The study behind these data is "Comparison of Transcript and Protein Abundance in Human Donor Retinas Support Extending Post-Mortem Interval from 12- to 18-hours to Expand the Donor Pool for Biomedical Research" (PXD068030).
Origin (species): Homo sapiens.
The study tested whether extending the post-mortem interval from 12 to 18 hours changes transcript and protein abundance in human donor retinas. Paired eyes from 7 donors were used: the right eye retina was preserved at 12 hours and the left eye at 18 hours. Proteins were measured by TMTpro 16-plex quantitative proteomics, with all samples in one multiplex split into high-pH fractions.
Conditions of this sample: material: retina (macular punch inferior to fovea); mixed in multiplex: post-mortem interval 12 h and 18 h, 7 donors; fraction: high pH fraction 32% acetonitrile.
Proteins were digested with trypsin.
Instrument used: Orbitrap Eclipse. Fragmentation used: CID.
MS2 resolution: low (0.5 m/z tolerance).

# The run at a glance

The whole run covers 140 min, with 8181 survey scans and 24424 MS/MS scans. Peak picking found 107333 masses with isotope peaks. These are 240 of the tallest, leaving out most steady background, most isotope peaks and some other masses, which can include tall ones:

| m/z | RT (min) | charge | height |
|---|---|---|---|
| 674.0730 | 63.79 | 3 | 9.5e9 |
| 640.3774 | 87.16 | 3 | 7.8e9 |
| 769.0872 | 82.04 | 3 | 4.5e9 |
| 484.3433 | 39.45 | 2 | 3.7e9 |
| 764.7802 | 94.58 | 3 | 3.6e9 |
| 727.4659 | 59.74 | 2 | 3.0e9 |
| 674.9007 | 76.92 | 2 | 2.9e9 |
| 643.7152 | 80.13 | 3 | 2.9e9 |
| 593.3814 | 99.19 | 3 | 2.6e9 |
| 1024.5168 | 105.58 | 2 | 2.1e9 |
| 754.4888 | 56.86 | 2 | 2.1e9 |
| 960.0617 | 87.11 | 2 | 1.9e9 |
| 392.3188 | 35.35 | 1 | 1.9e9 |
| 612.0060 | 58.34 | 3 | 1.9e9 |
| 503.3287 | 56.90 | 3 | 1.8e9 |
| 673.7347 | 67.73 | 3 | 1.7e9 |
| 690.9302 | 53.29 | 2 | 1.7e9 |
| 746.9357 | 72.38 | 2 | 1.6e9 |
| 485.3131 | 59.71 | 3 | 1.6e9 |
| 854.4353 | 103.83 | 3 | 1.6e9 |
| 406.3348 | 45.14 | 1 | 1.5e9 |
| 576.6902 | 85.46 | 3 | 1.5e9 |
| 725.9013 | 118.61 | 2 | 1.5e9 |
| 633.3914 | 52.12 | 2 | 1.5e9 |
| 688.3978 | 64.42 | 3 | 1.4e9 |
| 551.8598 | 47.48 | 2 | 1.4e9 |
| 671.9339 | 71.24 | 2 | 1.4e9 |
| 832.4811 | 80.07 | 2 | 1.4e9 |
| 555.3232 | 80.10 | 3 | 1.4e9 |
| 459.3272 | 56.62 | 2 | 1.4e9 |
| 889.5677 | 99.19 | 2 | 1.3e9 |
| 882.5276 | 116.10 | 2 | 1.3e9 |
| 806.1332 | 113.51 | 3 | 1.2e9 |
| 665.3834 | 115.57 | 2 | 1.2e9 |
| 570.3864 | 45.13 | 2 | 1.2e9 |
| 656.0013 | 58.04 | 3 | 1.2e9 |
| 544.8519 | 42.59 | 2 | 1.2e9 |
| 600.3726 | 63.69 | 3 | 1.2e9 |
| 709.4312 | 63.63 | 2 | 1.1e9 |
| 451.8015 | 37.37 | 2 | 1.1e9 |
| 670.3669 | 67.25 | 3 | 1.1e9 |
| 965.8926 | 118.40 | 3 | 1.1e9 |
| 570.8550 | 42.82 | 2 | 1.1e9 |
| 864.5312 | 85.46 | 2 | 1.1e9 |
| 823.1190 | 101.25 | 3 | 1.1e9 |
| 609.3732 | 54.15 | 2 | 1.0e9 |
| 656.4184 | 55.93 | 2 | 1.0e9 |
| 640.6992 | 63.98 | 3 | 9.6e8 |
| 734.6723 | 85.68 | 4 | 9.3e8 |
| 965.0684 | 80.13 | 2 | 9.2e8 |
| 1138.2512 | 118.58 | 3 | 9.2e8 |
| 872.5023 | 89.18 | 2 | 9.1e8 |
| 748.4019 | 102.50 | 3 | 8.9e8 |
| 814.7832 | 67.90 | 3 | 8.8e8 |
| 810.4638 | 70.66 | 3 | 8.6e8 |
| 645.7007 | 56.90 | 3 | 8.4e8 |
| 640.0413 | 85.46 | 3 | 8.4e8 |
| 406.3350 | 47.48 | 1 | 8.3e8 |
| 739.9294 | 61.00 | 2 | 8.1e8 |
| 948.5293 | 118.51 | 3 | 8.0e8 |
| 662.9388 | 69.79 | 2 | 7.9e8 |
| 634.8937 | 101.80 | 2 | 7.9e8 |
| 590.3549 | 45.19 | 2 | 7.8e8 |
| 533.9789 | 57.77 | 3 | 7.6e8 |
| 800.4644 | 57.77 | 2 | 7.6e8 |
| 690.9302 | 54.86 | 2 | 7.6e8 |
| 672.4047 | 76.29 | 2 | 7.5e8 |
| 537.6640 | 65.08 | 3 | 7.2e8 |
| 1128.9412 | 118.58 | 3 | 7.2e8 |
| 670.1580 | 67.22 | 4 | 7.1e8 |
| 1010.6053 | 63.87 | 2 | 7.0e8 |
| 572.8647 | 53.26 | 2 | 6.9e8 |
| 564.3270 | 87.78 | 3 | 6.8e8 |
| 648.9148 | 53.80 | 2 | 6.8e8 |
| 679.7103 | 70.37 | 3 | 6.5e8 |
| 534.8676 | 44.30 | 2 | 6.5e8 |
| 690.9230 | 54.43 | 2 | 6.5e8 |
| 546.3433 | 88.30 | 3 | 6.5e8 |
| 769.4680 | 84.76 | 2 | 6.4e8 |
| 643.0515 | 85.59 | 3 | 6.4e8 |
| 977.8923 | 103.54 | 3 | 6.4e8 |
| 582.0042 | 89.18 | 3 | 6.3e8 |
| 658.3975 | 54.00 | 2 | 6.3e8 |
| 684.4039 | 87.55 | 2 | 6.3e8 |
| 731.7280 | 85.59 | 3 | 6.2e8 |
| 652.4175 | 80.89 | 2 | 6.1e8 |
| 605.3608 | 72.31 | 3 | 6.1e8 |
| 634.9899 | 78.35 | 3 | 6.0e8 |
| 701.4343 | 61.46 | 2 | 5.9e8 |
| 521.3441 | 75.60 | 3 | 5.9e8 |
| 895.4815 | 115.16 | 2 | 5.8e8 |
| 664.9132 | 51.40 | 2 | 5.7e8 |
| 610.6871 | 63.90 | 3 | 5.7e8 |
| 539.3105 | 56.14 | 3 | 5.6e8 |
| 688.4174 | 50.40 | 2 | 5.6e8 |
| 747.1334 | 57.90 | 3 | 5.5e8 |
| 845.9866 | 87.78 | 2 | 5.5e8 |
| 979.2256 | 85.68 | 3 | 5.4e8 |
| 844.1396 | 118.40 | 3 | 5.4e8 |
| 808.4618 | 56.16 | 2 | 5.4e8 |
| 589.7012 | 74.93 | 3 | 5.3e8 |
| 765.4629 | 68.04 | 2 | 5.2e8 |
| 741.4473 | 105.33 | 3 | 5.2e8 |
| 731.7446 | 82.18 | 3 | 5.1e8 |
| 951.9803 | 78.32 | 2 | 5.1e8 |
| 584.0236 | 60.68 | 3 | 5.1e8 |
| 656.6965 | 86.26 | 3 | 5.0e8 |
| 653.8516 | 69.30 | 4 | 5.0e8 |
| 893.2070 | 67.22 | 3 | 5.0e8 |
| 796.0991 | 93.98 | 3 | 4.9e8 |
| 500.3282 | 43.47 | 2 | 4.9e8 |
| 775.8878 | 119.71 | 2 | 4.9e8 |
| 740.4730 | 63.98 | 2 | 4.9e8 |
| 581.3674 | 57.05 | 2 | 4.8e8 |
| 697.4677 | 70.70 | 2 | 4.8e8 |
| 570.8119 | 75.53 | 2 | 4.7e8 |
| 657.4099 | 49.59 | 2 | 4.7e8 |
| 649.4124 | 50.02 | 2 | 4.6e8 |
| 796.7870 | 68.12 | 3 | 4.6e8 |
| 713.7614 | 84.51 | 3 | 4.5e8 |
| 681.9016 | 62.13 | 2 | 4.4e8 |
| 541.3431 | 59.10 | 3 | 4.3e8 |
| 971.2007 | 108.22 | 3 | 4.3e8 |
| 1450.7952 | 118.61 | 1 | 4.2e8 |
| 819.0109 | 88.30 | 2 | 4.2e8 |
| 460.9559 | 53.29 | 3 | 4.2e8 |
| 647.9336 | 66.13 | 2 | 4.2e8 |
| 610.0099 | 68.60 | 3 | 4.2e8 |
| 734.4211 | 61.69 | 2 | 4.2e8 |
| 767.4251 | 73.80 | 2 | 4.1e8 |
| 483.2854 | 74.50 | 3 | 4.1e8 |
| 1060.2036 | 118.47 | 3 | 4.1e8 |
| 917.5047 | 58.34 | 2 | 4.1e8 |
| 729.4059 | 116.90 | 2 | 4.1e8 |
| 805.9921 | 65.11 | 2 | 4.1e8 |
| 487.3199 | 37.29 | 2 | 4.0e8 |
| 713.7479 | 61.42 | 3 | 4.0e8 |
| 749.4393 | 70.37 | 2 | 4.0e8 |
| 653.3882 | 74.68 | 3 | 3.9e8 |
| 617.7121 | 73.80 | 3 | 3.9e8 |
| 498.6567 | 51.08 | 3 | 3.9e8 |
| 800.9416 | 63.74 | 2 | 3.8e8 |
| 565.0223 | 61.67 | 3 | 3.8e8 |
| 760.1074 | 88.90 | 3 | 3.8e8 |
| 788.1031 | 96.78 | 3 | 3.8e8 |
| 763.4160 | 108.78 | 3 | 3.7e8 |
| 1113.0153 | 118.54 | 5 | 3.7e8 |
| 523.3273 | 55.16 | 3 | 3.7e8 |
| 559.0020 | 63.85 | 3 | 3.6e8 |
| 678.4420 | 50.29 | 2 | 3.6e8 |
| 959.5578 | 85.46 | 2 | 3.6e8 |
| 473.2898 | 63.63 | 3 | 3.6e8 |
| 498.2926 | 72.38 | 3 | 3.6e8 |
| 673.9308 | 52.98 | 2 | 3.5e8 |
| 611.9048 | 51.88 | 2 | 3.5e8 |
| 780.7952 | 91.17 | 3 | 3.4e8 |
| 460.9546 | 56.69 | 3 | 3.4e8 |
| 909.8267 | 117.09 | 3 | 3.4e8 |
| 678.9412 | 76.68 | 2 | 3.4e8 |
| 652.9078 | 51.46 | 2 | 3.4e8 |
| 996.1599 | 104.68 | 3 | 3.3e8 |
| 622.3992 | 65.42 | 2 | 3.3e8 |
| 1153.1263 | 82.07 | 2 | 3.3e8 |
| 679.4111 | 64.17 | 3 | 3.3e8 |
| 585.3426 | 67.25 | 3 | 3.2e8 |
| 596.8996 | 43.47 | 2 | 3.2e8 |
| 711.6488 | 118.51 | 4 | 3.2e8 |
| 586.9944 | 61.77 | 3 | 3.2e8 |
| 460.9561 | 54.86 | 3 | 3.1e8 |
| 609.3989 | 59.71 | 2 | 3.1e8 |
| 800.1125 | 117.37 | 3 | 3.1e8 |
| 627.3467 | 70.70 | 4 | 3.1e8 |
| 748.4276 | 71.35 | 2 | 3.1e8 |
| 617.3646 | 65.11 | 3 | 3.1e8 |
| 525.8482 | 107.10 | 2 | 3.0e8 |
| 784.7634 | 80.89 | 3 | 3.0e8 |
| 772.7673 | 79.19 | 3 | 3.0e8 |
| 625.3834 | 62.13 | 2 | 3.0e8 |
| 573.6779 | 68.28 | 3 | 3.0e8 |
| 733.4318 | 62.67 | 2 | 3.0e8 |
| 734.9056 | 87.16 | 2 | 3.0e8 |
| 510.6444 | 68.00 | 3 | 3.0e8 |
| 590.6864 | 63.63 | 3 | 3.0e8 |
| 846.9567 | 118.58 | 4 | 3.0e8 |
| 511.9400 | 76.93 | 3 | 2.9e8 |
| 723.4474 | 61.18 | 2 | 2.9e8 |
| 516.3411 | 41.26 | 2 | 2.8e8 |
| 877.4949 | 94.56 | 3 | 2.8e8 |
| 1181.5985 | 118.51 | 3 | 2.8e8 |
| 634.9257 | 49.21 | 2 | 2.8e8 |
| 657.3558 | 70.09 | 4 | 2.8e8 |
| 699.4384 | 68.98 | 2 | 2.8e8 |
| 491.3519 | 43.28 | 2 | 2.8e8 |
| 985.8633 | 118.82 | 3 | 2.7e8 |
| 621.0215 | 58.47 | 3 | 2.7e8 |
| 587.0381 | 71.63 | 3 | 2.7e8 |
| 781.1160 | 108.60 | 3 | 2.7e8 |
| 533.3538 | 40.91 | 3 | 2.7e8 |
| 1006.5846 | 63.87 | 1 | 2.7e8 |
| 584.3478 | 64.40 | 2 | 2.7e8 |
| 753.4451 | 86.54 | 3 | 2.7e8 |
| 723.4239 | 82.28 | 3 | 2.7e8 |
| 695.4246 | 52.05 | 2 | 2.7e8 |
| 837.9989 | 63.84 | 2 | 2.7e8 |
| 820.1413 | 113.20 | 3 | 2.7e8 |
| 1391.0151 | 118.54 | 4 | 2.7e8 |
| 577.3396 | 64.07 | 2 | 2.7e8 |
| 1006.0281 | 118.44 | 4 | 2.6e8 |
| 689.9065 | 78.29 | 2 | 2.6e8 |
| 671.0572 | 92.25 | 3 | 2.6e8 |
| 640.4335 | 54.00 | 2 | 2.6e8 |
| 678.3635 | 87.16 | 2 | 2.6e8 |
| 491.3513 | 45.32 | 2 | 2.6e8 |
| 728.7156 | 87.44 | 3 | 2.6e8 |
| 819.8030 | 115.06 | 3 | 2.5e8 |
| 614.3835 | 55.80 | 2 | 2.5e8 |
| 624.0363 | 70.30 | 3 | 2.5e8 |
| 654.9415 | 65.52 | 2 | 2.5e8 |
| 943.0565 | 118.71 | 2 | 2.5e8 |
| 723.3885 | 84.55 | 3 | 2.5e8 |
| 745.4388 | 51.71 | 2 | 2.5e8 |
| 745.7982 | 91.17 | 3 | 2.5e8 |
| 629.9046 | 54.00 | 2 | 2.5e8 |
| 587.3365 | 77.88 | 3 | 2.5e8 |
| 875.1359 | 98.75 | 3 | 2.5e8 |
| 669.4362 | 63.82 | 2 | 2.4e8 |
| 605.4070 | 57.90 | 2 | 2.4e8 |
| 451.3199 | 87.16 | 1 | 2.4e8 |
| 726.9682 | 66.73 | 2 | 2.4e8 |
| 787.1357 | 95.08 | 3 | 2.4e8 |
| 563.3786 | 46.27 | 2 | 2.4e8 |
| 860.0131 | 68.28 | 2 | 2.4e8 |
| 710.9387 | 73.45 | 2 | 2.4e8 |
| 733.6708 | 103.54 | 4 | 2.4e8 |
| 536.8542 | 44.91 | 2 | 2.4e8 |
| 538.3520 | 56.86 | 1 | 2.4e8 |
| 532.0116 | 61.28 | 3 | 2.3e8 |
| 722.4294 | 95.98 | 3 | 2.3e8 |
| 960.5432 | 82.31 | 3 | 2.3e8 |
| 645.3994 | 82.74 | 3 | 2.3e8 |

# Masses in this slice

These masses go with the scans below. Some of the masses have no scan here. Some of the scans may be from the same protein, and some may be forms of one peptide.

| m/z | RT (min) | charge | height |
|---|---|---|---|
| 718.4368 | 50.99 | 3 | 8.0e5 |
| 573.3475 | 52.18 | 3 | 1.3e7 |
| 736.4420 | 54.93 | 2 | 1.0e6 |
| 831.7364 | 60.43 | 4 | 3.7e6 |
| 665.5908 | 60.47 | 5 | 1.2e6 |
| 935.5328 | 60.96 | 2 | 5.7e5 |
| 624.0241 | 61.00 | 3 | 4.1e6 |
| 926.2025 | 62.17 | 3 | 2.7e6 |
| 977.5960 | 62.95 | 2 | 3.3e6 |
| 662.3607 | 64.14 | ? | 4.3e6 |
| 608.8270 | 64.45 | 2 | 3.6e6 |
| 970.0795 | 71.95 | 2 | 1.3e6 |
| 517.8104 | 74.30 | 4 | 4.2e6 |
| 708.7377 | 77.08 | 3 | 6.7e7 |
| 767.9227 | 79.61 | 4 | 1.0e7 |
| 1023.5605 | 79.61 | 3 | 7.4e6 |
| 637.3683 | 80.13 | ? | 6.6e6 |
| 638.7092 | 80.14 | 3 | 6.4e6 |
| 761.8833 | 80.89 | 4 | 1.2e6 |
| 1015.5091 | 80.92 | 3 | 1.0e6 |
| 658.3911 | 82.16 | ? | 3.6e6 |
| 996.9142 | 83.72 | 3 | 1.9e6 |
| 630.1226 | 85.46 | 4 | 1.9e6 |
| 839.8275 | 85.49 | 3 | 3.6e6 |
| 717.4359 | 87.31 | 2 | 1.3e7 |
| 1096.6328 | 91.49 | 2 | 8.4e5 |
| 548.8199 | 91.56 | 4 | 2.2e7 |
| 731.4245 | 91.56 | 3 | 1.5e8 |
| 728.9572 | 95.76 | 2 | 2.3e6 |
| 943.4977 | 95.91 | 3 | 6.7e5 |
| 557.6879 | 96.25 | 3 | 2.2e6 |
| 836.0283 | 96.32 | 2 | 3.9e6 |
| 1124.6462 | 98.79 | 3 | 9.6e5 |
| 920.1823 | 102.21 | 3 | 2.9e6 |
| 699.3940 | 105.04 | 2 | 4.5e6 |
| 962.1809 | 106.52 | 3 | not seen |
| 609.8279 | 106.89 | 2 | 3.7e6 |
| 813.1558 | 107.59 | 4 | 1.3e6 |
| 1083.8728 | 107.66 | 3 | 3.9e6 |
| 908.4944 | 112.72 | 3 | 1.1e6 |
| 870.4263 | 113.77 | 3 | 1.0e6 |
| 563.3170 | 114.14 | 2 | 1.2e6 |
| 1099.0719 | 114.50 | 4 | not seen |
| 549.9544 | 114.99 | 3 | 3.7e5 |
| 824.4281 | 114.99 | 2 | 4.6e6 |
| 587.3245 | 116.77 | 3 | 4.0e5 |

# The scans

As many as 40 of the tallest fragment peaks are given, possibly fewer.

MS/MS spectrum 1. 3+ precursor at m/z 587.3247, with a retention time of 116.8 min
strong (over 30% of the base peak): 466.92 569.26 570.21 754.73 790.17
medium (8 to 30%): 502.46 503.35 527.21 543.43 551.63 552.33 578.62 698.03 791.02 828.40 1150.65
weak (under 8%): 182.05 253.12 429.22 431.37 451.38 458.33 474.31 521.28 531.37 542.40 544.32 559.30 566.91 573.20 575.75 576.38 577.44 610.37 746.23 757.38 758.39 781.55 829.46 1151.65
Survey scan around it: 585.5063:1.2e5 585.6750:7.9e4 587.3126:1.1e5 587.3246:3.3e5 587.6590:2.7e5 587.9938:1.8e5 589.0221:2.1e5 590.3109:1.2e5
Proposed peptide: (tmtpro)-LTLDNAAFPFLAY
ID confidence: 90%
Also possible: none
What each peak is: 182.05 -> y1 | 253.12 -> y2 | 466.92 -> b6^2+ | 502.46 -> b7^2+ | 566.91 -> b8-18^2+ | 575.75 -> b8^2+ | 610.37 -> y5 | 698.03 -> b10^2+ | 754.73 -> b11^2+ | 757.38 -> y6 | 758.39 -> y6 isotope | 790.17 -> b12^2+ | 828.40 -> y7 | 829.46 -> y7 isotope | 1150.65 -> b8 | 1151.65 -> b8 isotope

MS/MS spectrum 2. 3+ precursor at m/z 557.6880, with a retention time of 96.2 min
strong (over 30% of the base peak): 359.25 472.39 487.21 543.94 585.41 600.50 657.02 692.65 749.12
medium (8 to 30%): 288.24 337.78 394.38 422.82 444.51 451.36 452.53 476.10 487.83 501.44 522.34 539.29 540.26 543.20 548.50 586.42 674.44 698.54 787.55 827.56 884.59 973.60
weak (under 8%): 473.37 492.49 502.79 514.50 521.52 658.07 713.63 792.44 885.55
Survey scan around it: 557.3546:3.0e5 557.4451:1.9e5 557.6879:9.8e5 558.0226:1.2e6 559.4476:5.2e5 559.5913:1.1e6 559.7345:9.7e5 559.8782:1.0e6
Proposed peptide: (tmtpro)-AQLGLGEIILAIR
ID confidence: 99%
Also possible: none
What each peak is: 288.24 -> y2 | 337.78 -> b4^2+ | 359.25 -> y3 | 394.38 -> b5^2+ | 422.82 -> b6^2+ | 472.39 -> y4 | 473.37 -> y4 isotope | 487.21 -> b7^2+ | 543.94 -> b8^2+ | 585.41 -> y5 | 586.42 -> y5 isotope | 600.50 -> b9^2+ | 657.02 -> b10^2+ | 674.44 -> b4 | 692.65 -> b11^2+ | 698.54 -> y6 | 749.12 -> b12^2+ | 787.55 -> b5 | 827.56 -> y7 | 884.59 -> y8 | 885.55 -> y8 isotope | 973.60 -> b7

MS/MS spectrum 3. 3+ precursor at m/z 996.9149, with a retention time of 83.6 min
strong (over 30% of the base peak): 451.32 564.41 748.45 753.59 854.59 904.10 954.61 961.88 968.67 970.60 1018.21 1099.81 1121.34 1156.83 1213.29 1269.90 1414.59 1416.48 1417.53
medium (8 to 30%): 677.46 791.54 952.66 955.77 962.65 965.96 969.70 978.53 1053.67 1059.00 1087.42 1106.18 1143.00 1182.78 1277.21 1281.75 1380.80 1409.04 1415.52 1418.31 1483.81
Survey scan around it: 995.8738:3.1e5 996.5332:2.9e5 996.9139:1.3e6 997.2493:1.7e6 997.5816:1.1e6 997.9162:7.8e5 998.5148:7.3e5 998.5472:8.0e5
Proposed peptide: (tmtpro)-MLAQPLK(tmtpro)DSDVEVYNIIK(tmtpro)
ID confidence: 99%
Also possible: none
What each peak is: 451.32 -> y1 | 564.41 -> y2 | 677.46 -> y3 | 748.45 -> b4 | 753.59 -> b8^2+ | 791.54 -> y4 | 854.59 -> b10^2+ | 904.10 -> b11^2+ | 954.61 -> y5 | 955.77 -> y5 isotope | 968.67 -> b12^2+ | 1018.21 -> b13^2+ | 1053.67 -> y6 | 1099.81 -> b14^2+ | 1121.34 -> y14^2+ | 1156.83 -> b15^2+ | 1182.78 -> y7 | 1213.29 -> b16^2+ | 1269.90 -> b17^2+ | 1277.21 -> y17^2+ | 1281.75 -> y8 | 1483.81 -> y10

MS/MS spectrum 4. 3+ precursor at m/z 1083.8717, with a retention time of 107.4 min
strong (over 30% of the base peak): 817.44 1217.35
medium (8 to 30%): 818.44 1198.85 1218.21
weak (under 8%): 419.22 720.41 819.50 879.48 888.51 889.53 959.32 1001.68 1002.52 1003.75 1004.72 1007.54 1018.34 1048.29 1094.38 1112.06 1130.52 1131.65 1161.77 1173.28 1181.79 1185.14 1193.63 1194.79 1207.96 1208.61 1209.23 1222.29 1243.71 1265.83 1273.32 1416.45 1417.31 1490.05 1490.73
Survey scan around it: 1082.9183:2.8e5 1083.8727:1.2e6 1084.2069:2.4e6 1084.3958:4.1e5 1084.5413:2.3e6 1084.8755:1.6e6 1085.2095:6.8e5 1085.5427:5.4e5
Proposed peptide: (tmtpro)-M(ox)QSLVQWGLDSYDYLQNAPPGFFPR
ID confidence: 90%
Also possible: none
What each peak is: 419.22 -> y3 | 720.41 -> y6 | 817.44 -> y7 | 818.44 -> y7 isotope | 879.48 -> b5 | 888.51 -> y8 | 889.53 -> y8 isotope | 1002.52 -> y9 | 1007.54 -> b6 | 1130.52 -> y10 | 1131.65 -> y10 isotope | 1181.79 -> b17^2+ | 1193.63 -> b7 | 1194.79 -> b7 isotope | 1217.35 -> b18^2+ | 1416.45 -> b22^2+

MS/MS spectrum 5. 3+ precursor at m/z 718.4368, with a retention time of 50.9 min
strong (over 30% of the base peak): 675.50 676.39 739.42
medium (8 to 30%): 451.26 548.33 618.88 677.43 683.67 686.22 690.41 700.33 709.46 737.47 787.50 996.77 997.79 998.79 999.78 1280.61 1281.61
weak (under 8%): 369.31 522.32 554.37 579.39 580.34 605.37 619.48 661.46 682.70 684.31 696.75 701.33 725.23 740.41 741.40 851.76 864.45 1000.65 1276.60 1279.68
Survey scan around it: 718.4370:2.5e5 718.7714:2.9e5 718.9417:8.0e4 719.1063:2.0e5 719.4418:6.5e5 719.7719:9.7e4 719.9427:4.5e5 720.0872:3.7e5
Proposed peptide: (tmtpro)-K(tmtpro)PLC(cam)ELQPGAK(tmtpro)
ID confidence: 99%
Also possible: none
What each peak is: 369.31 -> b1^2+ | 451.26 -> y1 | 522.32 -> y2 | 554.37 -> b4^2+ | 579.39 -> y3 | 618.88 -> b5^2+ | 675.50 -> b6^2+ | 676.39 -> y4 | 677.43 -> y4 isotope | 700.33 -> y10-17^2+ or y10-18^2+ | 737.47 -> b1 | 739.42 -> b7^2+ | 787.50 -> y5-17 or b8^2+

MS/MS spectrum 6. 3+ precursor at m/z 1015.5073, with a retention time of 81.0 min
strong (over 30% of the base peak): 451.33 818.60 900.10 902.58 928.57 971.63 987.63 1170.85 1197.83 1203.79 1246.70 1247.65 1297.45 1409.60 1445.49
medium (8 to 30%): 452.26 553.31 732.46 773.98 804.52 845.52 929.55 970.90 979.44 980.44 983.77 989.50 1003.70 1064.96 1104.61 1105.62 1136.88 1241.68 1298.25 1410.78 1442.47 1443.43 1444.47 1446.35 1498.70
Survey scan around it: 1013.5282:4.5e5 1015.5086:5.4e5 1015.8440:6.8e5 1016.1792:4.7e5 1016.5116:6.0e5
Proposed peptide: (tmtpro)-FTPPLEDSC(cam)FHYGFNSNYLK(tmtpro)
ID confidence: 99%
Also possible: none
What each peak is: 451.33 -> y1 | 553.31 -> b2 | 773.98 -> y10^2+ | 818.60 -> b11^2+ | 900.10 -> b12^2+ | 928.57 -> y5 | 929.55 -> y5 isotope | 970.90 -> y13^2+ | 989.50 -> b6 | 1104.61 -> b7 | 1105.62 -> b7 isotope | 1197.83 -> y17^2+ | 1246.70 -> y8 | 1247.65 -> y8 isotope | 1297.45 -> y19^2+ or b19^2+ | 1409.60 -> y9 | 1410.78 -> y9 isotope | 1498.70 -> b10

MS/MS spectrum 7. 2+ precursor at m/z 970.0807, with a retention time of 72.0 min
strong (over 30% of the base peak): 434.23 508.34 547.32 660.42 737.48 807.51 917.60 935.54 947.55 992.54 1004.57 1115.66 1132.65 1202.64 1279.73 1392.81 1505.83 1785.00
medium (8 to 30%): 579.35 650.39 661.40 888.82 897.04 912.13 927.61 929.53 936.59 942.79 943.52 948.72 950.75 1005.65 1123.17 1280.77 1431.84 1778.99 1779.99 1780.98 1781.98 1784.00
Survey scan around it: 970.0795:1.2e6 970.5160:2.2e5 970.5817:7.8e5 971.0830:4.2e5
Proposed peptide: (tmtpro)-EIIFQGPISAAGK(tmtpro)
ID confidence: 99%
Also possible: none
What each peak is: 434.23 -> b1 | 508.34 -> y2 | 547.32 -> b2 | 579.35 -> y3 | 650.39 -> y4 | 660.42 -> b3 | 661.40 -> b3 isotope | 737.48 -> y5 | 807.51 -> b4 | 917.60 -> b5-18 | 929.53 -> y7-18 | 935.54 -> b5 | 936.59 -> b5 isotope | 947.55 -> y7 | 948.72 -> y7 isotope | 992.54 -> b6 | 1004.57 -> y8 | 1005.65 -> y8 isotope | 1115.66 -> y9-17 | 1132.65 -> y9 | 1202.64 -> b8 | 1279.73 -> y10 | 1280.77 -> y10 isotope | 1392.81 -> y11 | 1431.84 -> b11 | 1505.83 -> y12

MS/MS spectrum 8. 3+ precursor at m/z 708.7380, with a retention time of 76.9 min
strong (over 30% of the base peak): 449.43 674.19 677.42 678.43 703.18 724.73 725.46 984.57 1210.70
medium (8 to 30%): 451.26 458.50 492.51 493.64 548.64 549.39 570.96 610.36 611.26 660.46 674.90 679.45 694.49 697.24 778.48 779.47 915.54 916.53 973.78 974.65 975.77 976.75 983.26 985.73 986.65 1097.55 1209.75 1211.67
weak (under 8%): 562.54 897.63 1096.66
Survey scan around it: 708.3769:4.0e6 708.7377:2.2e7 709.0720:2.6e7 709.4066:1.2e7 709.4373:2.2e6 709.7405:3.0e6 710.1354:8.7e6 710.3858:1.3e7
Proposed peptide: (tmtpro)-SAFPFELLHTPEK(tmtpro)
ID confidence: 99%
Also possible: none
What each peak is: 451.26 -> y1 | 458.50 -> y5^2+ | 492.51 -> b6^2+ | 610.36 -> b3 | 660.46 -> y3-17 | 674.19 -> b9^2+ | 677.42 -> y3 | 678.43 -> y3 isotope | 724.73 -> b10^2+ | 778.48 -> y4 | 779.47 -> y4 isotope | 897.63 -> y5-18 | 915.54 -> y5 | 1096.66 -> b7 | 1209.75 -> b8

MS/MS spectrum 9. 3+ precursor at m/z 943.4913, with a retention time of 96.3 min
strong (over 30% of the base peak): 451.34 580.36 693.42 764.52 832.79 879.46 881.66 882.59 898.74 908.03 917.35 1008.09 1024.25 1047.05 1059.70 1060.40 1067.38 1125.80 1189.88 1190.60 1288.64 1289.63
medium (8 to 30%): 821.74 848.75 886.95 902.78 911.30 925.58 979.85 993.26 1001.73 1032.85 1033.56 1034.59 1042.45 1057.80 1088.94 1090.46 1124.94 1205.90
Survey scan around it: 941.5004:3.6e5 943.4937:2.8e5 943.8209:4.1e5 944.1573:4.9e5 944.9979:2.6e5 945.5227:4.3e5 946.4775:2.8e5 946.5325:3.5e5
Proposed peptide: (tmtpro)-LGVEN(deam)C(cam)YFPMFVSQSALEK(tmtpro)
ID confidence: 70%
Also possible: anything else (prob. 30%)
What each peak is: 451.34 -> y1 | 580.36 -> y2 | 693.42 -> y3 | 764.52 -> y4 | 832.79 -> b11^2+ | 925.58 -> b13^2+ | 1032.85 -> b15^2+ | 1059.70 -> b16-18^2+ | 1124.94 -> b17^2+ | 1189.88 -> b18^2+ | 1205.90 -> y18^2+ | 1288.64 -> b8 | 1289.63 -> b8 isotope

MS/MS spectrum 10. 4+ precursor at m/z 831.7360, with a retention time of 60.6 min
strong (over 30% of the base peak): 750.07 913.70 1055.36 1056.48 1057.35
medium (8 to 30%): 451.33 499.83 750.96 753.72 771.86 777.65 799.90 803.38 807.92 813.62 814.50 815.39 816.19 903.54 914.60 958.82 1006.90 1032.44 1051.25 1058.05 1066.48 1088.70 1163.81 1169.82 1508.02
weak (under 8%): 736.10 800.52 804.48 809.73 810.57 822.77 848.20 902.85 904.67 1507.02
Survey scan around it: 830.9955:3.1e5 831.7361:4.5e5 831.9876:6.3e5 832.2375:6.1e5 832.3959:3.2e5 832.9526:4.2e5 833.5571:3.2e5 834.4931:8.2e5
Proposed peptide: (tmtpro)-SLIGVEYK(tmtpro)PVSATGAEDK(tmtpro)DK(tmtpro)
ID confidence: 90%
Also possible: none
What each peak is: 451.33 -> y1 | 499.83 -> y3^2+ | 750.07 -> b8^2+ | 753.72 -> y13^3+ | 771.86 -> y9^2+ | 807.92 -> y14^3+ | 848.20 -> b10^2+ | 902.85 -> y17^3+ | 903.54 -> b6 | 904.67 -> b6 isotope | 913.70 -> y12^2+ | 958.82 -> b19^3+ | 1066.48 -> b7 | 1163.81 -> b17^2+

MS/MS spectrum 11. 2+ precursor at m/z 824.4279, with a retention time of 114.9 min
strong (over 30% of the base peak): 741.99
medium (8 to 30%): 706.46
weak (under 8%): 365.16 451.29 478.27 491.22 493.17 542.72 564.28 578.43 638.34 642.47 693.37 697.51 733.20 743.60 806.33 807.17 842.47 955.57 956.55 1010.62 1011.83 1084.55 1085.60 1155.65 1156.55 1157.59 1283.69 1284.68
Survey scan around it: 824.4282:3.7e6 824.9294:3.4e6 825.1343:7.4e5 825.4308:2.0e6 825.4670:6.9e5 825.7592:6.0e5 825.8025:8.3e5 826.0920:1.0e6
Proposed peptide: (tmtpro)-WFGFLEAQQAF
ID confidence: 99%
Also possible: none
What each peak is: 365.16 -> y3 | 491.22 -> b1 | 564.28 -> y5 | 638.34 -> b2 | 693.37 -> y6 | 706.46 -> b9^2+ | 806.33 -> y7 | 807.17 -> y7 isotope | 842.47 -> b4 | 955.57 -> b5 | 956.55 -> b5 isotope | 1084.55 -> b6 | 1085.60 -> b6 isotope | 1155.65 -> b7 | 1156.55 -> b7 isotope | 1157.59 -> y10 | 1283.69 -> b8 | 1284.68 -> b8 isotope

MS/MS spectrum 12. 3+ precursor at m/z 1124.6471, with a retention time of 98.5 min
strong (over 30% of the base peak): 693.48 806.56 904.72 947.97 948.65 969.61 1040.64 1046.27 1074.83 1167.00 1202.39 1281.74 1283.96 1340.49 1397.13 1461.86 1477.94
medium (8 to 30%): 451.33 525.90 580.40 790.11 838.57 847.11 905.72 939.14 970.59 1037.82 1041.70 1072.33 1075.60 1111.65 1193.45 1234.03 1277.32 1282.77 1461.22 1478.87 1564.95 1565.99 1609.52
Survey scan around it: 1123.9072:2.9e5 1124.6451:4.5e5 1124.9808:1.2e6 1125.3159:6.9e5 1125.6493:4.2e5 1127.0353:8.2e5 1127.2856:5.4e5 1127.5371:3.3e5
Proposed peptide: (tmtpro)-TK(tmtpro)PDTVGSALNDSPVGLAAYILEK(tmtpro)
ID confidence: 99%
Also possible: none
What each peak is: 451.33 -> y1 | 525.90 -> b4^2+ | 580.40 -> y2 | 693.48 -> y3 | 790.11 -> b10^2+ | 806.56 -> y4 | 838.57 -> b2 | 847.11 -> b11^2+ | 904.72 -> b12^2+ | 939.14 -> b13-18^2+ | 947.97 -> b13^2+ | 969.61 -> y5 | 970.59 -> y5 isotope | 1040.64 -> y6 | 1041.70 -> y6 isotope | 1046.27 -> b15^2+ | 1074.83 -> b16^2+ | 1111.65 -> y7 | 1167.00 -> b18^2+ | 1193.45 -> b19-18^2+ | 1202.39 -> b19^2+ | 1281.74 -> y9 | 1282.77 -> y9 isotope | 1283.96 -> b20^2+ | 1340.49 -> b21^2+ | 1397.13 -> b22^2+ | 1461.22 -> b23^2+ | 1477.94 -> y11 | 1478.87 -> y11 isotope | 1564.95 -> y12 | 1565.99 -> y12 isotope

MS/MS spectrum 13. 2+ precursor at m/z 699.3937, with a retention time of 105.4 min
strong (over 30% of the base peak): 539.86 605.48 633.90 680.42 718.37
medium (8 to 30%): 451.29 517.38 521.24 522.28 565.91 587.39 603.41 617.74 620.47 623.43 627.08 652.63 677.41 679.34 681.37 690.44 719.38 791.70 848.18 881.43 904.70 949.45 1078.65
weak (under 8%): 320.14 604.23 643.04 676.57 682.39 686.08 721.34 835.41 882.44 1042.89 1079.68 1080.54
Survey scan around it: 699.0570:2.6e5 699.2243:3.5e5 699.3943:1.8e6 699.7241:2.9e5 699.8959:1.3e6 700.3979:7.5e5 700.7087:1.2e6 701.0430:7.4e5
Proposed peptide: (tmtpro)-LVYPPGFMGL
ID confidence: 65%
Also possible: anything else (prob. 35%)
What each peak is: 320.14 -> y3 | 517.38 -> b2 | 680.42 -> b3 | 681.37 -> b3 isotope | 690.44 -> precursor-18^2+ | 718.37 -> y7 | 719.38 -> y7 isotope | 881.43 -> y8 | 882.44 -> y8 isotope | 1078.65 -> b7 | 1079.68 -> b7 isotope

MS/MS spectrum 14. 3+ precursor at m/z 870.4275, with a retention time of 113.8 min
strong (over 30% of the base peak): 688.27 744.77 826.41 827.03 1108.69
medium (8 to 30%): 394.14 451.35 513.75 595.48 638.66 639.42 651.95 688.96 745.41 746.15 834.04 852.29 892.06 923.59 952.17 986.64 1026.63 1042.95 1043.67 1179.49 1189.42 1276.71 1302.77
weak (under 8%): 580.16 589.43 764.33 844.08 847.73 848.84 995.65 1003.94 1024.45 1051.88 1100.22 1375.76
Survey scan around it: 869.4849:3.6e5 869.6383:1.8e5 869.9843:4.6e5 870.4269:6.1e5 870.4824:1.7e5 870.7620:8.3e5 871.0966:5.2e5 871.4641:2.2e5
Proposed peptide: (tmtpro)-LGFQEFYIQGGDWGSLIC(cam)TN
ID confidence: 90%
Also possible: none
What each peak is: 394.14 -> y3 | 513.75 -> b6^2+ | 595.48 -> b7^2+ | 651.95 -> b8^2+ | 744.77 -> b10^2+ | 764.33 -> y7 | 923.59 -> b13^2+ | 952.17 -> b14^2+ | 986.64 -> b15-18^2+ | 995.65 -> b15^2+ | 1026.63 -> b6 | 1042.95 -> b16-18^2+ | 1051.88 -> b16^2+ | 1108.69 -> b17^2+ | 1179.49 -> y11 | 1189.42 -> b7 | 1302.77 -> b8

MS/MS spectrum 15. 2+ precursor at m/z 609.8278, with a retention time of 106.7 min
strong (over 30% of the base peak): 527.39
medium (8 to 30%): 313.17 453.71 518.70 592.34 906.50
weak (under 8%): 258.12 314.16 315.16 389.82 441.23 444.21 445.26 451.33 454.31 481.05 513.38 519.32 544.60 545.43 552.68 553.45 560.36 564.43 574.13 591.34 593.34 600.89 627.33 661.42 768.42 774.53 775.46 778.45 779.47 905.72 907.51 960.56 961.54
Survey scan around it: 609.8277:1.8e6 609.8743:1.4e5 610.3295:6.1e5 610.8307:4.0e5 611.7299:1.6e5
Proposed peptide: (tmtpro)-SSIWQFF
ID confidence: 90%
Also possible: none
What each peak is: 313.17 -> y2 | 441.23 -> y3 | 451.33 -> a2 | 592.34 -> b3 | 593.34 -> b3 isotope | 600.89 -> precursor-18^2+ | 627.33 -> y4 | 778.45 -> b4 | 779.47 -> b4 isotope | 906.50 -> b5 | 907.51 -> b5 isotope

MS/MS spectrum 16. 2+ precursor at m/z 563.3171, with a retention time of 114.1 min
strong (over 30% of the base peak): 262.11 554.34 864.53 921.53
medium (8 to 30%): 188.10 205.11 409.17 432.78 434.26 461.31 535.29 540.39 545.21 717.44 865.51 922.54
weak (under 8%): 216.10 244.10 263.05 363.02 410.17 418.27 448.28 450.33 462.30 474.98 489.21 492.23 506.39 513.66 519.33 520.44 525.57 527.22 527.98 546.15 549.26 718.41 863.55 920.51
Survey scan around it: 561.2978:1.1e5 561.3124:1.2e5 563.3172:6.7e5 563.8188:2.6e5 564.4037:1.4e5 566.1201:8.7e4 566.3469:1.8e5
Proposed peptide: (tmtpro)-LADLFGW
ID confidence: 98%
Also possible: none
What each peak is: 188.10 -> y1-17 | 205.11 -> y1 | 244.10 -> y2-18 | 262.11 -> y2 | 409.17 -> y3 | 410.17 -> y3 isotope | 418.27 -> b1 | 461.31 -> a2 | 489.21 -> b2 | 554.34 -> precursor-18^2+ | 717.44 -> b4 | 718.41 -> b4 isotope | 864.53 -> b5 | 865.51 -> b5 isotope | 921.53 -> b6 | 922.54 -> b6 isotope

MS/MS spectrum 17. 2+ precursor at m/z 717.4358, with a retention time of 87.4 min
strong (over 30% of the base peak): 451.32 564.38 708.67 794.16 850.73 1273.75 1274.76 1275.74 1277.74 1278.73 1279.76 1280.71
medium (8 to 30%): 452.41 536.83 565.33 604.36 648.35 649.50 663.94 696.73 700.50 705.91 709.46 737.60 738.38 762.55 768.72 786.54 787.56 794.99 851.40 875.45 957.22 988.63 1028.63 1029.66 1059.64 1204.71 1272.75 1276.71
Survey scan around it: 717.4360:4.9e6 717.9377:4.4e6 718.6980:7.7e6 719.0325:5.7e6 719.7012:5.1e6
Proposed peptide: (tmtpro)-TLENLLASIR
ID confidence: 90%
Also possible: none
What each peak is: 648.35 -> b3 | 708.67 -> precursor-18^2+ | 762.55 -> b4 | 786.54 -> y7 | 787.56 -> y7 isotope | 875.45 -> b5 | 988.63 -> b6 | 1028.63 -> y9 | 1059.64 -> b7

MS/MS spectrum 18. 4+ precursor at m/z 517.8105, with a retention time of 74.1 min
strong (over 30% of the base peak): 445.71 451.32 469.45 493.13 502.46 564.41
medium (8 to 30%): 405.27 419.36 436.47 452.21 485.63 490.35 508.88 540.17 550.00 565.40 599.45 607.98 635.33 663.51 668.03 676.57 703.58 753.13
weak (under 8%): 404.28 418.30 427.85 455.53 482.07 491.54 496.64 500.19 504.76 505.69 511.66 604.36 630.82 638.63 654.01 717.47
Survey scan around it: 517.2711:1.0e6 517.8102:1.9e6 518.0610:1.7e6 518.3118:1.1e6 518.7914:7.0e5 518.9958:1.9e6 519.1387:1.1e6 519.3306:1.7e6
Proposed peptide: (tmtpro)-WLLHDEVHAVLK(tmtpro)
ID confidence: 99%
Also possible: none
What each peak is: 436.47 -> y5^2+ | 445.71 -> b8^3+ | 451.32 -> y1 | 452.21 -> y1 isotope | 469.45 -> b9^3+ | 485.63 -> y6^2+ or b5^2+ | 502.46 -> b10^3+ | 550.00 -> b6^2+ | 564.41 -> y2 | 565.40 -> y2 isotope | 604.36 -> b2 | 607.98 -> y8^2+ | 663.51 -> y3 | 676.57 -> y9^2+ | 703.58 -> b9^2+ | 753.13 -> b10^2+

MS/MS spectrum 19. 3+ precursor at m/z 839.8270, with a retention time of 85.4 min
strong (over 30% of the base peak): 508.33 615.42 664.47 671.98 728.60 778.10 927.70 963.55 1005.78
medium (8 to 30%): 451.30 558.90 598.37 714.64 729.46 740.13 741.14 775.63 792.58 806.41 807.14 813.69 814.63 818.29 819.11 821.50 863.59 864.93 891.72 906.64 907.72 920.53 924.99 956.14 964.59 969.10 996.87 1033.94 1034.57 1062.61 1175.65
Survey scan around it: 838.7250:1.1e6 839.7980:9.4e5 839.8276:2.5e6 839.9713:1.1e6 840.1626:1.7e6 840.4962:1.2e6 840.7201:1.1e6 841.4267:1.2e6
Proposed peptide: (tmtpro)-DFLLGEHLLLVGNQGVGK(tmtpro)
ID confidence: 99%
Also possible: none
What each peak is: 451.30 -> y1 | 508.33 -> y2 | 558.90 -> b7^2+ | 615.42 -> b8^2+ | 664.47 -> y4 | 671.98 -> b9^2+ | 728.60 -> b10^2+ | 778.10 -> b11^2+ | 792.58 -> y5 | 806.41 -> b12^2+ | 906.64 -> y6 | 907.72 -> y6 isotope | 927.70 -> b14^2+ | 956.14 -> b15^2+ | 963.55 -> y7 | 964.59 -> y7 isotope | 1005.78 -> b16^2+ | 1033.94 -> b17^2+ | 1062.61 -> y8 | 1175.65 -> y9

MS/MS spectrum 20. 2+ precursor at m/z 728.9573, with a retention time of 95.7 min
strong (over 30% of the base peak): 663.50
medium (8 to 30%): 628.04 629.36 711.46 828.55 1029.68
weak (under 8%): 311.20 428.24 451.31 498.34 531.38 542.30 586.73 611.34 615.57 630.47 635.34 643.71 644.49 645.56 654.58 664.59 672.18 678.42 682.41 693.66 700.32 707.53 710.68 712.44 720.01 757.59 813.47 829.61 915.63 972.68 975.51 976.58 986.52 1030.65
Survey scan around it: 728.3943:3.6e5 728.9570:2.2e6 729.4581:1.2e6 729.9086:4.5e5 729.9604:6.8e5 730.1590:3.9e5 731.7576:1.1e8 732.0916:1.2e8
Proposed peptide: (tmtpro)-LIILASGGPQAL
ID confidence: 99%
Also possible: none
What each peak is: 428.24 -> y4 | 531.38 -> b2 | 542.30 -> y6 | 611.34 -> y7-18 | 629.36 -> y7 | 630.47 -> y7 isotope | 644.49 -> b3 | 645.56 -> b3 isotope | 682.41 -> y8-18 | 700.32 -> y8 | 720.01 -> precursor-18^2+ | 757.59 -> b4 | 813.47 -> y9 | 828.55 -> b5 | 829.61 -> b5 isotope | 915.63 -> b6 | 972.68 -> b7 | 1029.68 -> b8 | 1030.65 -> b8 isotope

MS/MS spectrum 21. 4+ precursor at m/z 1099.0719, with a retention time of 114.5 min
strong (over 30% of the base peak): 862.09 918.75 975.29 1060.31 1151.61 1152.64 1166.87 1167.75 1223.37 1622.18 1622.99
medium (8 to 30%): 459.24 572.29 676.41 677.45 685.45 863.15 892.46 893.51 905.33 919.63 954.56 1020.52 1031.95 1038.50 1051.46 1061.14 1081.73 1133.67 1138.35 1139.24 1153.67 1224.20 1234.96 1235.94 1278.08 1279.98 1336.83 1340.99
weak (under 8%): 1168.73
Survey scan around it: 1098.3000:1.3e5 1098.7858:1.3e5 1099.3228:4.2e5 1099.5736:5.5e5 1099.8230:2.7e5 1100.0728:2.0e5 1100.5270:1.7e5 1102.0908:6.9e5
Proposed peptide: (tmtpro)-QAFQGDSIPVFDLLILGVGPDGHTC(cam)SLFPDHPLLQER
ID confidence: 90%
Also possible: none
What each peak is: 862.09 -> b13^2+ | 892.46 -> y7 | 918.75 -> b14^2+ | 975.29 -> b15^2+ | 1020.52 -> b7-18 | 1038.50 -> b7 | 1060.31 -> y18^2+ | 1081.73 -> y29^3+ | 1133.67 -> b8-18 | 1138.35 -> b19^2+ or y20^2+ | 1151.61 -> b8 | 1152.64 -> b8 isotope | 1166.87 -> y21^2+ | 1223.37 -> y22^2+ | 1279.98 -> y23^2+ | 1340.99 -> b23^2+ | 1622.18 -> y29^2+

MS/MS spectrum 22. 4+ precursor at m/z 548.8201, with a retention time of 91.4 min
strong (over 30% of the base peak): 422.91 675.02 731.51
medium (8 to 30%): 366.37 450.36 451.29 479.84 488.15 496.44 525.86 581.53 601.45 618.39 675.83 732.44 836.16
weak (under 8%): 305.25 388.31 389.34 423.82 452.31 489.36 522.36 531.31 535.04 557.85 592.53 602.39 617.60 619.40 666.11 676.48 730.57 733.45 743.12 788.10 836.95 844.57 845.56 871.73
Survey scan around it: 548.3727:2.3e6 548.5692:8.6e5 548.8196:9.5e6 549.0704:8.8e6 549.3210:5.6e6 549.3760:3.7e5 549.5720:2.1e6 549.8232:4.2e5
Proposed peptide: (tmtpro)-ALELLFDQLHEGAK(tmtpro)
ID confidence: 99%
Also possible: none
What each peak is: 366.37 -> b4^2+ | 422.91 -> b5^2+ | 450.36 -> y9^3+ | 479.84 -> y6^2+ | 488.15 -> y10^3+ | 496.44 -> b6^2+ | 525.86 -> y11^3+ | 601.45 -> y8^2+ | 618.39 -> b3 | 619.40 -> b3 isotope | 675.02 -> y9^2+ | 731.51 -> b4 or y10^2+ | 788.10 -> y11^2+ | 836.16 -> b12^2+ | 844.57 -> b5

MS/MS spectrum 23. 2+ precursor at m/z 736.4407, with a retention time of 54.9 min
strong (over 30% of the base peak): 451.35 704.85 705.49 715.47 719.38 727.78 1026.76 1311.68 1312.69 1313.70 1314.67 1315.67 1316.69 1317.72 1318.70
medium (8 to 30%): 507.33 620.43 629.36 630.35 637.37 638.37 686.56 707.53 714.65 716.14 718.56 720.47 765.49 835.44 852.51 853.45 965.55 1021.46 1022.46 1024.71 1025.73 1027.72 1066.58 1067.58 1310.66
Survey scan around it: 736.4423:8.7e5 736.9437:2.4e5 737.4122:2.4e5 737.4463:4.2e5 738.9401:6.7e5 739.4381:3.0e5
Proposed peptide: (tmtpro)-TTLSQWK(tmtpro)
ID confidence: 95%
Also possible: none
What each peak is: 451.35 -> y1 | 507.33 -> b2 | 620.43 -> b3 | 637.37 -> y2 | 707.53 -> b4 | 727.78 -> precursor-18^2+ | 765.49 -> y3 | 835.44 -> b5 or y4-17 | 852.51 -> y4 | 853.45 -> y4 isotope | 965.55 -> y5 | 1021.46 -> b6 | 1022.46 -> b6 isotope | 1066.58 -> y6

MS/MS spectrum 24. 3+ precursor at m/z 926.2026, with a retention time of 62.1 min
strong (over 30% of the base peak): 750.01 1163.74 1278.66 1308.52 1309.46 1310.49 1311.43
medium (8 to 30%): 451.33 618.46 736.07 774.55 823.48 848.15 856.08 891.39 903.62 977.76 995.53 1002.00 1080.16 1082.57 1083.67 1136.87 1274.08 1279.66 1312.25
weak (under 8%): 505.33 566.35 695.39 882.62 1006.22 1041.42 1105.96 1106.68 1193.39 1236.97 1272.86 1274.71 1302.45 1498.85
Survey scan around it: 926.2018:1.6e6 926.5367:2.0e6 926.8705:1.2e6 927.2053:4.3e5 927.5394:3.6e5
Relative to scan 10, the neutral mass is about 547.33 Da lighter. Shared peaks include that scan's b6, b8^2+, b10^2+, b17^2+ and y1.
Proposed peptide: (tmtpro)-SLIGVEYK(tmtpro)PVSATGAEDK(tmtpro)
ID confidence: 99%
Also possible: none
What each peak is: 451.33 -> y1 | 505.33 -> b2 | 566.35 -> y2 | 618.46 -> b3 | 695.39 -> y3 | 750.01 -> b8^2+ | 774.55 -> b5 | 823.48 -> y5 | 848.15 -> b10^2+ | 856.08 -> y11^2+ | 882.62 -> b11-18^2+ | 891.39 -> b11^2+ | 903.62 -> b6 | 977.76 -> b13^2+ | 995.53 -> y7 | 1002.00 -> y13^2+ | 1006.22 -> b14^2+ | 1080.16 -> y15^2+ | 1082.57 -> y8 | 1083.67 -> y8 isotope | 1105.96 -> b16^2+ | 1136.87 -> y16^2+ | 1163.74 -> b17^2+ | 1193.39 -> y17^2+ | 1278.66 -> y10 | 1279.66 -> y10 isotope | 1498.85 -> b8

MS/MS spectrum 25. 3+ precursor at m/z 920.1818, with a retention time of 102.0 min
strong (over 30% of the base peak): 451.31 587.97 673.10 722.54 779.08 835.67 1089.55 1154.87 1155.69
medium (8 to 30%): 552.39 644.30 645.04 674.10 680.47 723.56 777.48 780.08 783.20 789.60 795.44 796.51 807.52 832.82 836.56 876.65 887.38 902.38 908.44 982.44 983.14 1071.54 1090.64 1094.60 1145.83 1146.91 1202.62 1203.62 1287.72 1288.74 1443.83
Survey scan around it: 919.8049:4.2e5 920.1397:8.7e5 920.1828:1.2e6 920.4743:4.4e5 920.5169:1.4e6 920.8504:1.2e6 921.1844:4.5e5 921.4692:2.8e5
Proposed peptide: (tmtpro)-VANAESLNAIGVLIYMDQTK(tmtpro)
ID confidence: 99%
Also possible: none
What each peak is: 451.31 -> y1 | 552.39 -> y2 | 587.97 -> b9^2+ | 644.30 -> b10^2+ | 673.10 -> b11^2+ | 680.47 -> y3 | 722.54 -> b12^2+ | 777.48 -> y4-18 | 779.08 -> b13^2+ | 795.44 -> y4 | 796.51 -> y4 isotope | 835.67 -> b14^2+ | 876.65 -> y13-18^2+ or b6 | 908.44 -> y5-18 | 982.44 -> b16^2+ | 1071.54 -> y6-18 | 1089.55 -> y6 | 1090.64 -> y6 isotope | 1145.83 -> b19-18^2+ | 1154.87 -> b19^2+ | 1202.62 -> y7 | 1203.62 -> y7 isotope | 1287.72 -> b10 | 1288.74 -> b10 isotope | 1443.83 -> b12

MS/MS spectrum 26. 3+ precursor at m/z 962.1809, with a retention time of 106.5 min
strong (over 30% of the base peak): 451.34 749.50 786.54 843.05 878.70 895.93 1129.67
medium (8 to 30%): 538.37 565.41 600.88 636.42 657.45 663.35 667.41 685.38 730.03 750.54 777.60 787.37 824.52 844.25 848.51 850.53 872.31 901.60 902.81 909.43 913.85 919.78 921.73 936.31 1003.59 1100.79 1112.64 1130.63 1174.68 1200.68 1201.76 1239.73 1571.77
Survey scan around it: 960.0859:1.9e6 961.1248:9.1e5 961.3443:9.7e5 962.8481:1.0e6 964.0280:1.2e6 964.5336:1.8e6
Proposed peptide: (tmtpro)-FLAITTDC(triox)LQILAYGNQESK(tmtpro)
ID confidence: 80%
Also possible: anything else (prob. 20%)
What each peak is: 451.34 -> y1 | 538.37 -> y2 | 565.41 -> b2 | 600.88 -> y8^2+ | 636.42 -> b3 | 657.45 -> y9^2+ | 667.41 -> y3 | 730.03 -> b10^2+ | 749.50 -> b4 | 750.54 -> b4 isotope | 786.54 -> b11^2+ | 843.05 -> b12^2+ | 850.53 -> b5 | 878.70 -> b13^2+ | 909.43 -> y5 | 1100.79 -> b17-18^2+ | 1112.64 -> y7-17 | 1129.67 -> y7 | 1130.63 -> y7 isotope | 1200.68 -> y8 | 1201.76 -> y8 isotope | 1571.77 -> b11

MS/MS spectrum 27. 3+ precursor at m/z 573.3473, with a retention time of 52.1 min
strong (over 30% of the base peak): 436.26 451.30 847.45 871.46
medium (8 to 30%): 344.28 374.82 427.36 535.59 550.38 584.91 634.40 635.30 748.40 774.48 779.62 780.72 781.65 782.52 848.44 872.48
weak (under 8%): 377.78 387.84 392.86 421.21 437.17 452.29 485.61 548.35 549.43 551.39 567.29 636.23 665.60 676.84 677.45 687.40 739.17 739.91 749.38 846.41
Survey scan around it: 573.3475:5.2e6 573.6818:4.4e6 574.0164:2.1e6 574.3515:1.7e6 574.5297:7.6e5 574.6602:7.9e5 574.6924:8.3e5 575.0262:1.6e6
Proposed peptide: (tmtpro)-MAQLVPSHVK(tmtpro)
ID confidence: 99%
Also possible: none
What each peak is: 344.28 -> y3^2+ | 374.82 -> b4^2+ | 387.84 -> y4^2+ | 427.36 -> y5-18^2+ | 436.26 -> b1 or y5^2+ | 451.30 -> y1 | 452.29 -> y1 isotope | 550.38 -> y2 | 551.39 -> y2 isotope | 584.91 -> b8^2+ | 634.40 -> b9^2+ | 635.30 -> b3 | 636.23 -> b3 isotope | 687.40 -> y3 | 748.40 -> b4 | 749.38 -> b4 isotope | 774.48 -> y4 | 847.45 -> b5 | 848.44 -> b5 isotope | 871.46 -> y5 | 872.48 -> y5 isotope

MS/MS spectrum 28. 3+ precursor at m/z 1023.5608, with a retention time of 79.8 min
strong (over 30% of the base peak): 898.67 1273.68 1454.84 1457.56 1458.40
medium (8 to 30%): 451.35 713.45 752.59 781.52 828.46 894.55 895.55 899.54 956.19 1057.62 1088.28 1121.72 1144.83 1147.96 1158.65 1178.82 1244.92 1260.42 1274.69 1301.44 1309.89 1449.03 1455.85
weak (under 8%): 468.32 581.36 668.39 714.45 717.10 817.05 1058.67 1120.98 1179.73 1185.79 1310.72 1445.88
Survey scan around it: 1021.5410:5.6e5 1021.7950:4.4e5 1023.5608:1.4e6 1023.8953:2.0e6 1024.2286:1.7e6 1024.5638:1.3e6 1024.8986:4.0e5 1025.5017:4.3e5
Proposed peptide: (tmtpro)-YISLIYTN(deam)YEAGK(tmtpro)DDYVK(tmtpro)
ID confidence: 99%
Also possible: none
What each peak is: 451.35 -> y1 | 468.32 -> b1 | 581.36 -> b2 | 668.39 -> b3 | 713.45 -> y3 | 714.45 -> y3 isotope | 717.10 -> y7^2+ | 752.59 -> y8^2+ | 781.52 -> b4 | 817.05 -> y9^2+ | 828.46 -> y4 | 894.55 -> b5 | 895.55 -> b5 isotope | 898.67 -> y10^2+ | 956.19 -> y11^2+ | 1057.62 -> b6 | 1058.67 -> b6 isotope | 1088.28 -> y13^2+ | 1120.98 -> b14^2+ | 1144.83 -> y14^2+ | 1158.65 -> b7 | 1178.82 -> b15^2+ | 1244.92 -> y16^2+ | 1260.42 -> b16^2+ | 1273.68 -> b8 | 1274.69 -> b8 isotope | 1301.44 -> y17^2+ | 1309.89 -> b17^2+

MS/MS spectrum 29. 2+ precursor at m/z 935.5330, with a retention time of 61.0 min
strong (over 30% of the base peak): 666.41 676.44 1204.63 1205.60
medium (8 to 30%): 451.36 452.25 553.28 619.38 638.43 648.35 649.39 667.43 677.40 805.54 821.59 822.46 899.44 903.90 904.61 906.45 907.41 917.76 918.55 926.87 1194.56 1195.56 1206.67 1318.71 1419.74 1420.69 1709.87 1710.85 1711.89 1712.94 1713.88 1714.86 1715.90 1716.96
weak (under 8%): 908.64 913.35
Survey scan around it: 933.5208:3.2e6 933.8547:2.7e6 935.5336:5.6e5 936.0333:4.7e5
Proposed peptide: (tmtpro)-FTLPGSGTEGPAK(tmtpro)
ID confidence: 99%
Also possible: none
What each peak is: 451.36 -> y1 | 452.25 -> b1 | 553.28 -> b2 | 619.38 -> y3 | 638.43 -> a3 | 648.35 -> b3-18 | 649.39 -> b3-18 isotope | 666.41 -> b3 | 667.43 -> b3 isotope | 676.44 -> y4 | 677.40 -> y4 isotope | 805.54 -> y5 | 906.45 -> y6 | 907.41 -> b6 | 1194.56 -> b9 | 1195.56 -> b9 isotope | 1204.63 -> y10 | 1205.60 -> y10 isotope | 1419.74 -> b12 | 1420.69 -> b12 isotope

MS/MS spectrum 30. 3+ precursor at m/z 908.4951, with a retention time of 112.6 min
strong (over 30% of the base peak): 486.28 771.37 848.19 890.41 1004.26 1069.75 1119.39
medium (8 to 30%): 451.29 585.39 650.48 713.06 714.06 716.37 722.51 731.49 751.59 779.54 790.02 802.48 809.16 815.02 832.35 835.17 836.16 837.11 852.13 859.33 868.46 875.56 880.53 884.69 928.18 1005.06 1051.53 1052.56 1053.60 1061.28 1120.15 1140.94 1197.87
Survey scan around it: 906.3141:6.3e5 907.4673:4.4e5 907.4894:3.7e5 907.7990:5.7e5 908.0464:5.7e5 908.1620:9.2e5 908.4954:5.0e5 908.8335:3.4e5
Proposed peptide: unidentified

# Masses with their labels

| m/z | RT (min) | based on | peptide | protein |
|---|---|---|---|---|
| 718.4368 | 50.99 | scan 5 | (tmtpro)-K(tmtpro)PLC(cam)ELQPGAK(tmtpro) | EPRS1 |
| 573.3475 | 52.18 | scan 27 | (tmtpro)-MAQLVPSHVK(tmtpro) | EPHX1 |
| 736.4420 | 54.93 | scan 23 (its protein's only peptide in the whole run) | (tmtpro)-TTLSQWK(tmtpro) | CHRDL1 (rests on one peptide) |
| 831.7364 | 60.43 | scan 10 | (tmtpro)-SLIGVEYK(tmtpro)PVSATGAEDK(tmtpro)DK(tmtpro) | EPRS1 |
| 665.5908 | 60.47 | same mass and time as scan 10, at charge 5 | (tmtpro)-SLIGVEYK(tmtpro)PVSATGAEDK(tmtpro)DK(tmtpro) | EPRS1 |
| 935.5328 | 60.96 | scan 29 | (tmtpro)-FTLPGSGTEGPAK(tmtpro) | ROGDI |
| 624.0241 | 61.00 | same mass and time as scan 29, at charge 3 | (tmtpro)-FTLPGSGTEGPAK(tmtpro) | ROGDI |
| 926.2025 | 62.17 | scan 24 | (tmtpro)-SLIGVEYK(tmtpro)PVSATGAEDK(tmtpro) | EPRS1 |
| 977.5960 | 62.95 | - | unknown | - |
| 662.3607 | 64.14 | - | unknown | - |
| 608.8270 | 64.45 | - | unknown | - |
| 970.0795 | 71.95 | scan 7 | (tmtpro)-EIIFQGPISAAGK(tmtpro) | SYNM |
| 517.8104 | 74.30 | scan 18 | (tmtpro)-WLLHDEVHAVLK(tmtpro) | ROGDI |
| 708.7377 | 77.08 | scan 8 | (tmtpro)-SAFPFELLHTPEK(tmtpro) | EPHX1 |
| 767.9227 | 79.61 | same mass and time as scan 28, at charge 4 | (tmtpro)-YISLIYTN(deam)YEAGK(tmtpro)DDYVK(tmtpro) | GSTP1 |
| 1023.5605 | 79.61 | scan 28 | (tmtpro)-YISLIYTN(deam)YEAGK(tmtpro)DDYVK(tmtpro) | GSTP1 |
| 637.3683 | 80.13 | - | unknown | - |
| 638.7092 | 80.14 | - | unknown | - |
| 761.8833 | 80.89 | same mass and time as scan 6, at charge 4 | (tmtpro)-FTPPLEDSC(cam)FHYGFNSNYLK(tmtpro) | EPHX1 |
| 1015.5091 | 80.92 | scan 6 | (tmtpro)-FTPPLEDSC(cam)FHYGFNSNYLK(tmtpro) | EPHX1 |
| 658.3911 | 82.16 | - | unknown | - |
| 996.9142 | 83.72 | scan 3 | (tmtpro)-MLAQPLK(tmtpro)DSDVEVYNIIK(tmtpro) | SHMT1 |
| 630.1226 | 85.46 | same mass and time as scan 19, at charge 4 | (tmtpro)-DFLLGEHLLLVGNQGVGK(tmtpro) | VWA8 |
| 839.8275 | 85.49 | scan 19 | (tmtpro)-DFLLGEHLLLVGNQGVGK(tmtpro) | VWA8 |
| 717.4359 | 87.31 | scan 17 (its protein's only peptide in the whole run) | (tmtpro)-TLENLLASIR | CC2D1A (rests on one peptide) |
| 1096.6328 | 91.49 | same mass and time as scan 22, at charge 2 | (tmtpro)-ALELLFDQLHEGAK(tmtpro) | PCMT1 |
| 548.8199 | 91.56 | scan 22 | (tmtpro)-ALELLFDQLHEGAK(tmtpro) | PCMT1 |
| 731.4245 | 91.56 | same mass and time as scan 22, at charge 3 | (tmtpro)-ALELLFDQLHEGAK(tmtpro) | PCMT1 |
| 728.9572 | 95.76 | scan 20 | (tmtpro)-LIILASGGPQAL | CTNNB1 |
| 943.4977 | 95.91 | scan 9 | (tmtpro)-LGVEN(deam)C(cam)YFPMFVSQSALEK(tmtpro) (uncertain) | EPRS1, if the peptide is right |
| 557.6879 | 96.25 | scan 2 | (tmtpro)-AQLGLGEIILAIR | TTC33 |
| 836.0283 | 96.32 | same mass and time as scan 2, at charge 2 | (tmtpro)-AQLGLGEIILAIR | TTC33 |
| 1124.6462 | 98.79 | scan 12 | (tmtpro)-TK(tmtpro)PDTVGSALNDSPVGLAAYILEK(tmtpro) | EPHX1 |
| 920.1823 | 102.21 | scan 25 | (tmtpro)-VANAESLNAIGVLIYMDQTK(tmtpro) | TFRC |
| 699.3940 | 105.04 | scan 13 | (tmtpro)-LVYPPGFMGL (uncertain) | APOO, if the peptide is right |
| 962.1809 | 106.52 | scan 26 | (tmtpro)-FLAITTDC(triox)LQILAYGNQESK(tmtpro) (uncertain) | CTNNB1 (or a close relative), if the peptide is right |
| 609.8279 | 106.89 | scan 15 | (tmtpro)-SSIWQFF | SPAG9 |
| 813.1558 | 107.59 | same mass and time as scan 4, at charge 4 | (tmtpro)-M(ox)QSLVQWGLDSYDYLQNAPPGFFPR | APOO |
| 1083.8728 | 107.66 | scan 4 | (tmtpro)-M(ox)QSLVQWGLDSYDYLQNAPPGFFPR | APOO |
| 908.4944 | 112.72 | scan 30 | unknown | - |
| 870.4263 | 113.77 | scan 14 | (tmtpro)-LGFQEFYIQGGDWGSLIC(cam)TN | EPHX1 |
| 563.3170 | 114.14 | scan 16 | (tmtpro)-LADLFGW | ADD1 |
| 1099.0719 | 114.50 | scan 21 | (tmtpro)-QAFQGDSIPVFDLLILGVGPDGHTC(cam)SLFPDHPLLQER | PGLS |
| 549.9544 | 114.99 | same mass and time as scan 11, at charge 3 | (tmtpro)-WFGFLEAQQAF | EPRS1 |
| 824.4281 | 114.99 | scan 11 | (tmtpro)-WFGFLEAQQAF | EPRS1 |
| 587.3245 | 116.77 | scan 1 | (tmtpro)-LTLDNAAFPFLAY | TFRC |

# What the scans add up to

- Scans 1 and 25: 2 peptides of Transferrin receptor protein 1 (TFRC, P02786). These scans cover residues 268-287 and 535-547 of its 760 residues.
- Scans 5, 10, 11 and 24: 4 peptides of Bifunctional glutamate/proline--tRNA ligase (EPRS1, P07814). These scans cover residues 150-160, 944-963 and 1484-1494 of its 1512 residues. Scan 9 may belong here too.
- Scans 6, 8, 12, 14 and 27: 5 peptides of Epoxide hydrolase 1 (EPHX1, P07099). These scans cover residues 72-91, 215-244, 305-328 and 399-411 of its 455 residues.
- Scans 18 and 29: 2 peptides of Protein rogdi homolog (ROGDI, Q9GZN7). These scans cover residues 21-32 and 45-57 of its 287 residues.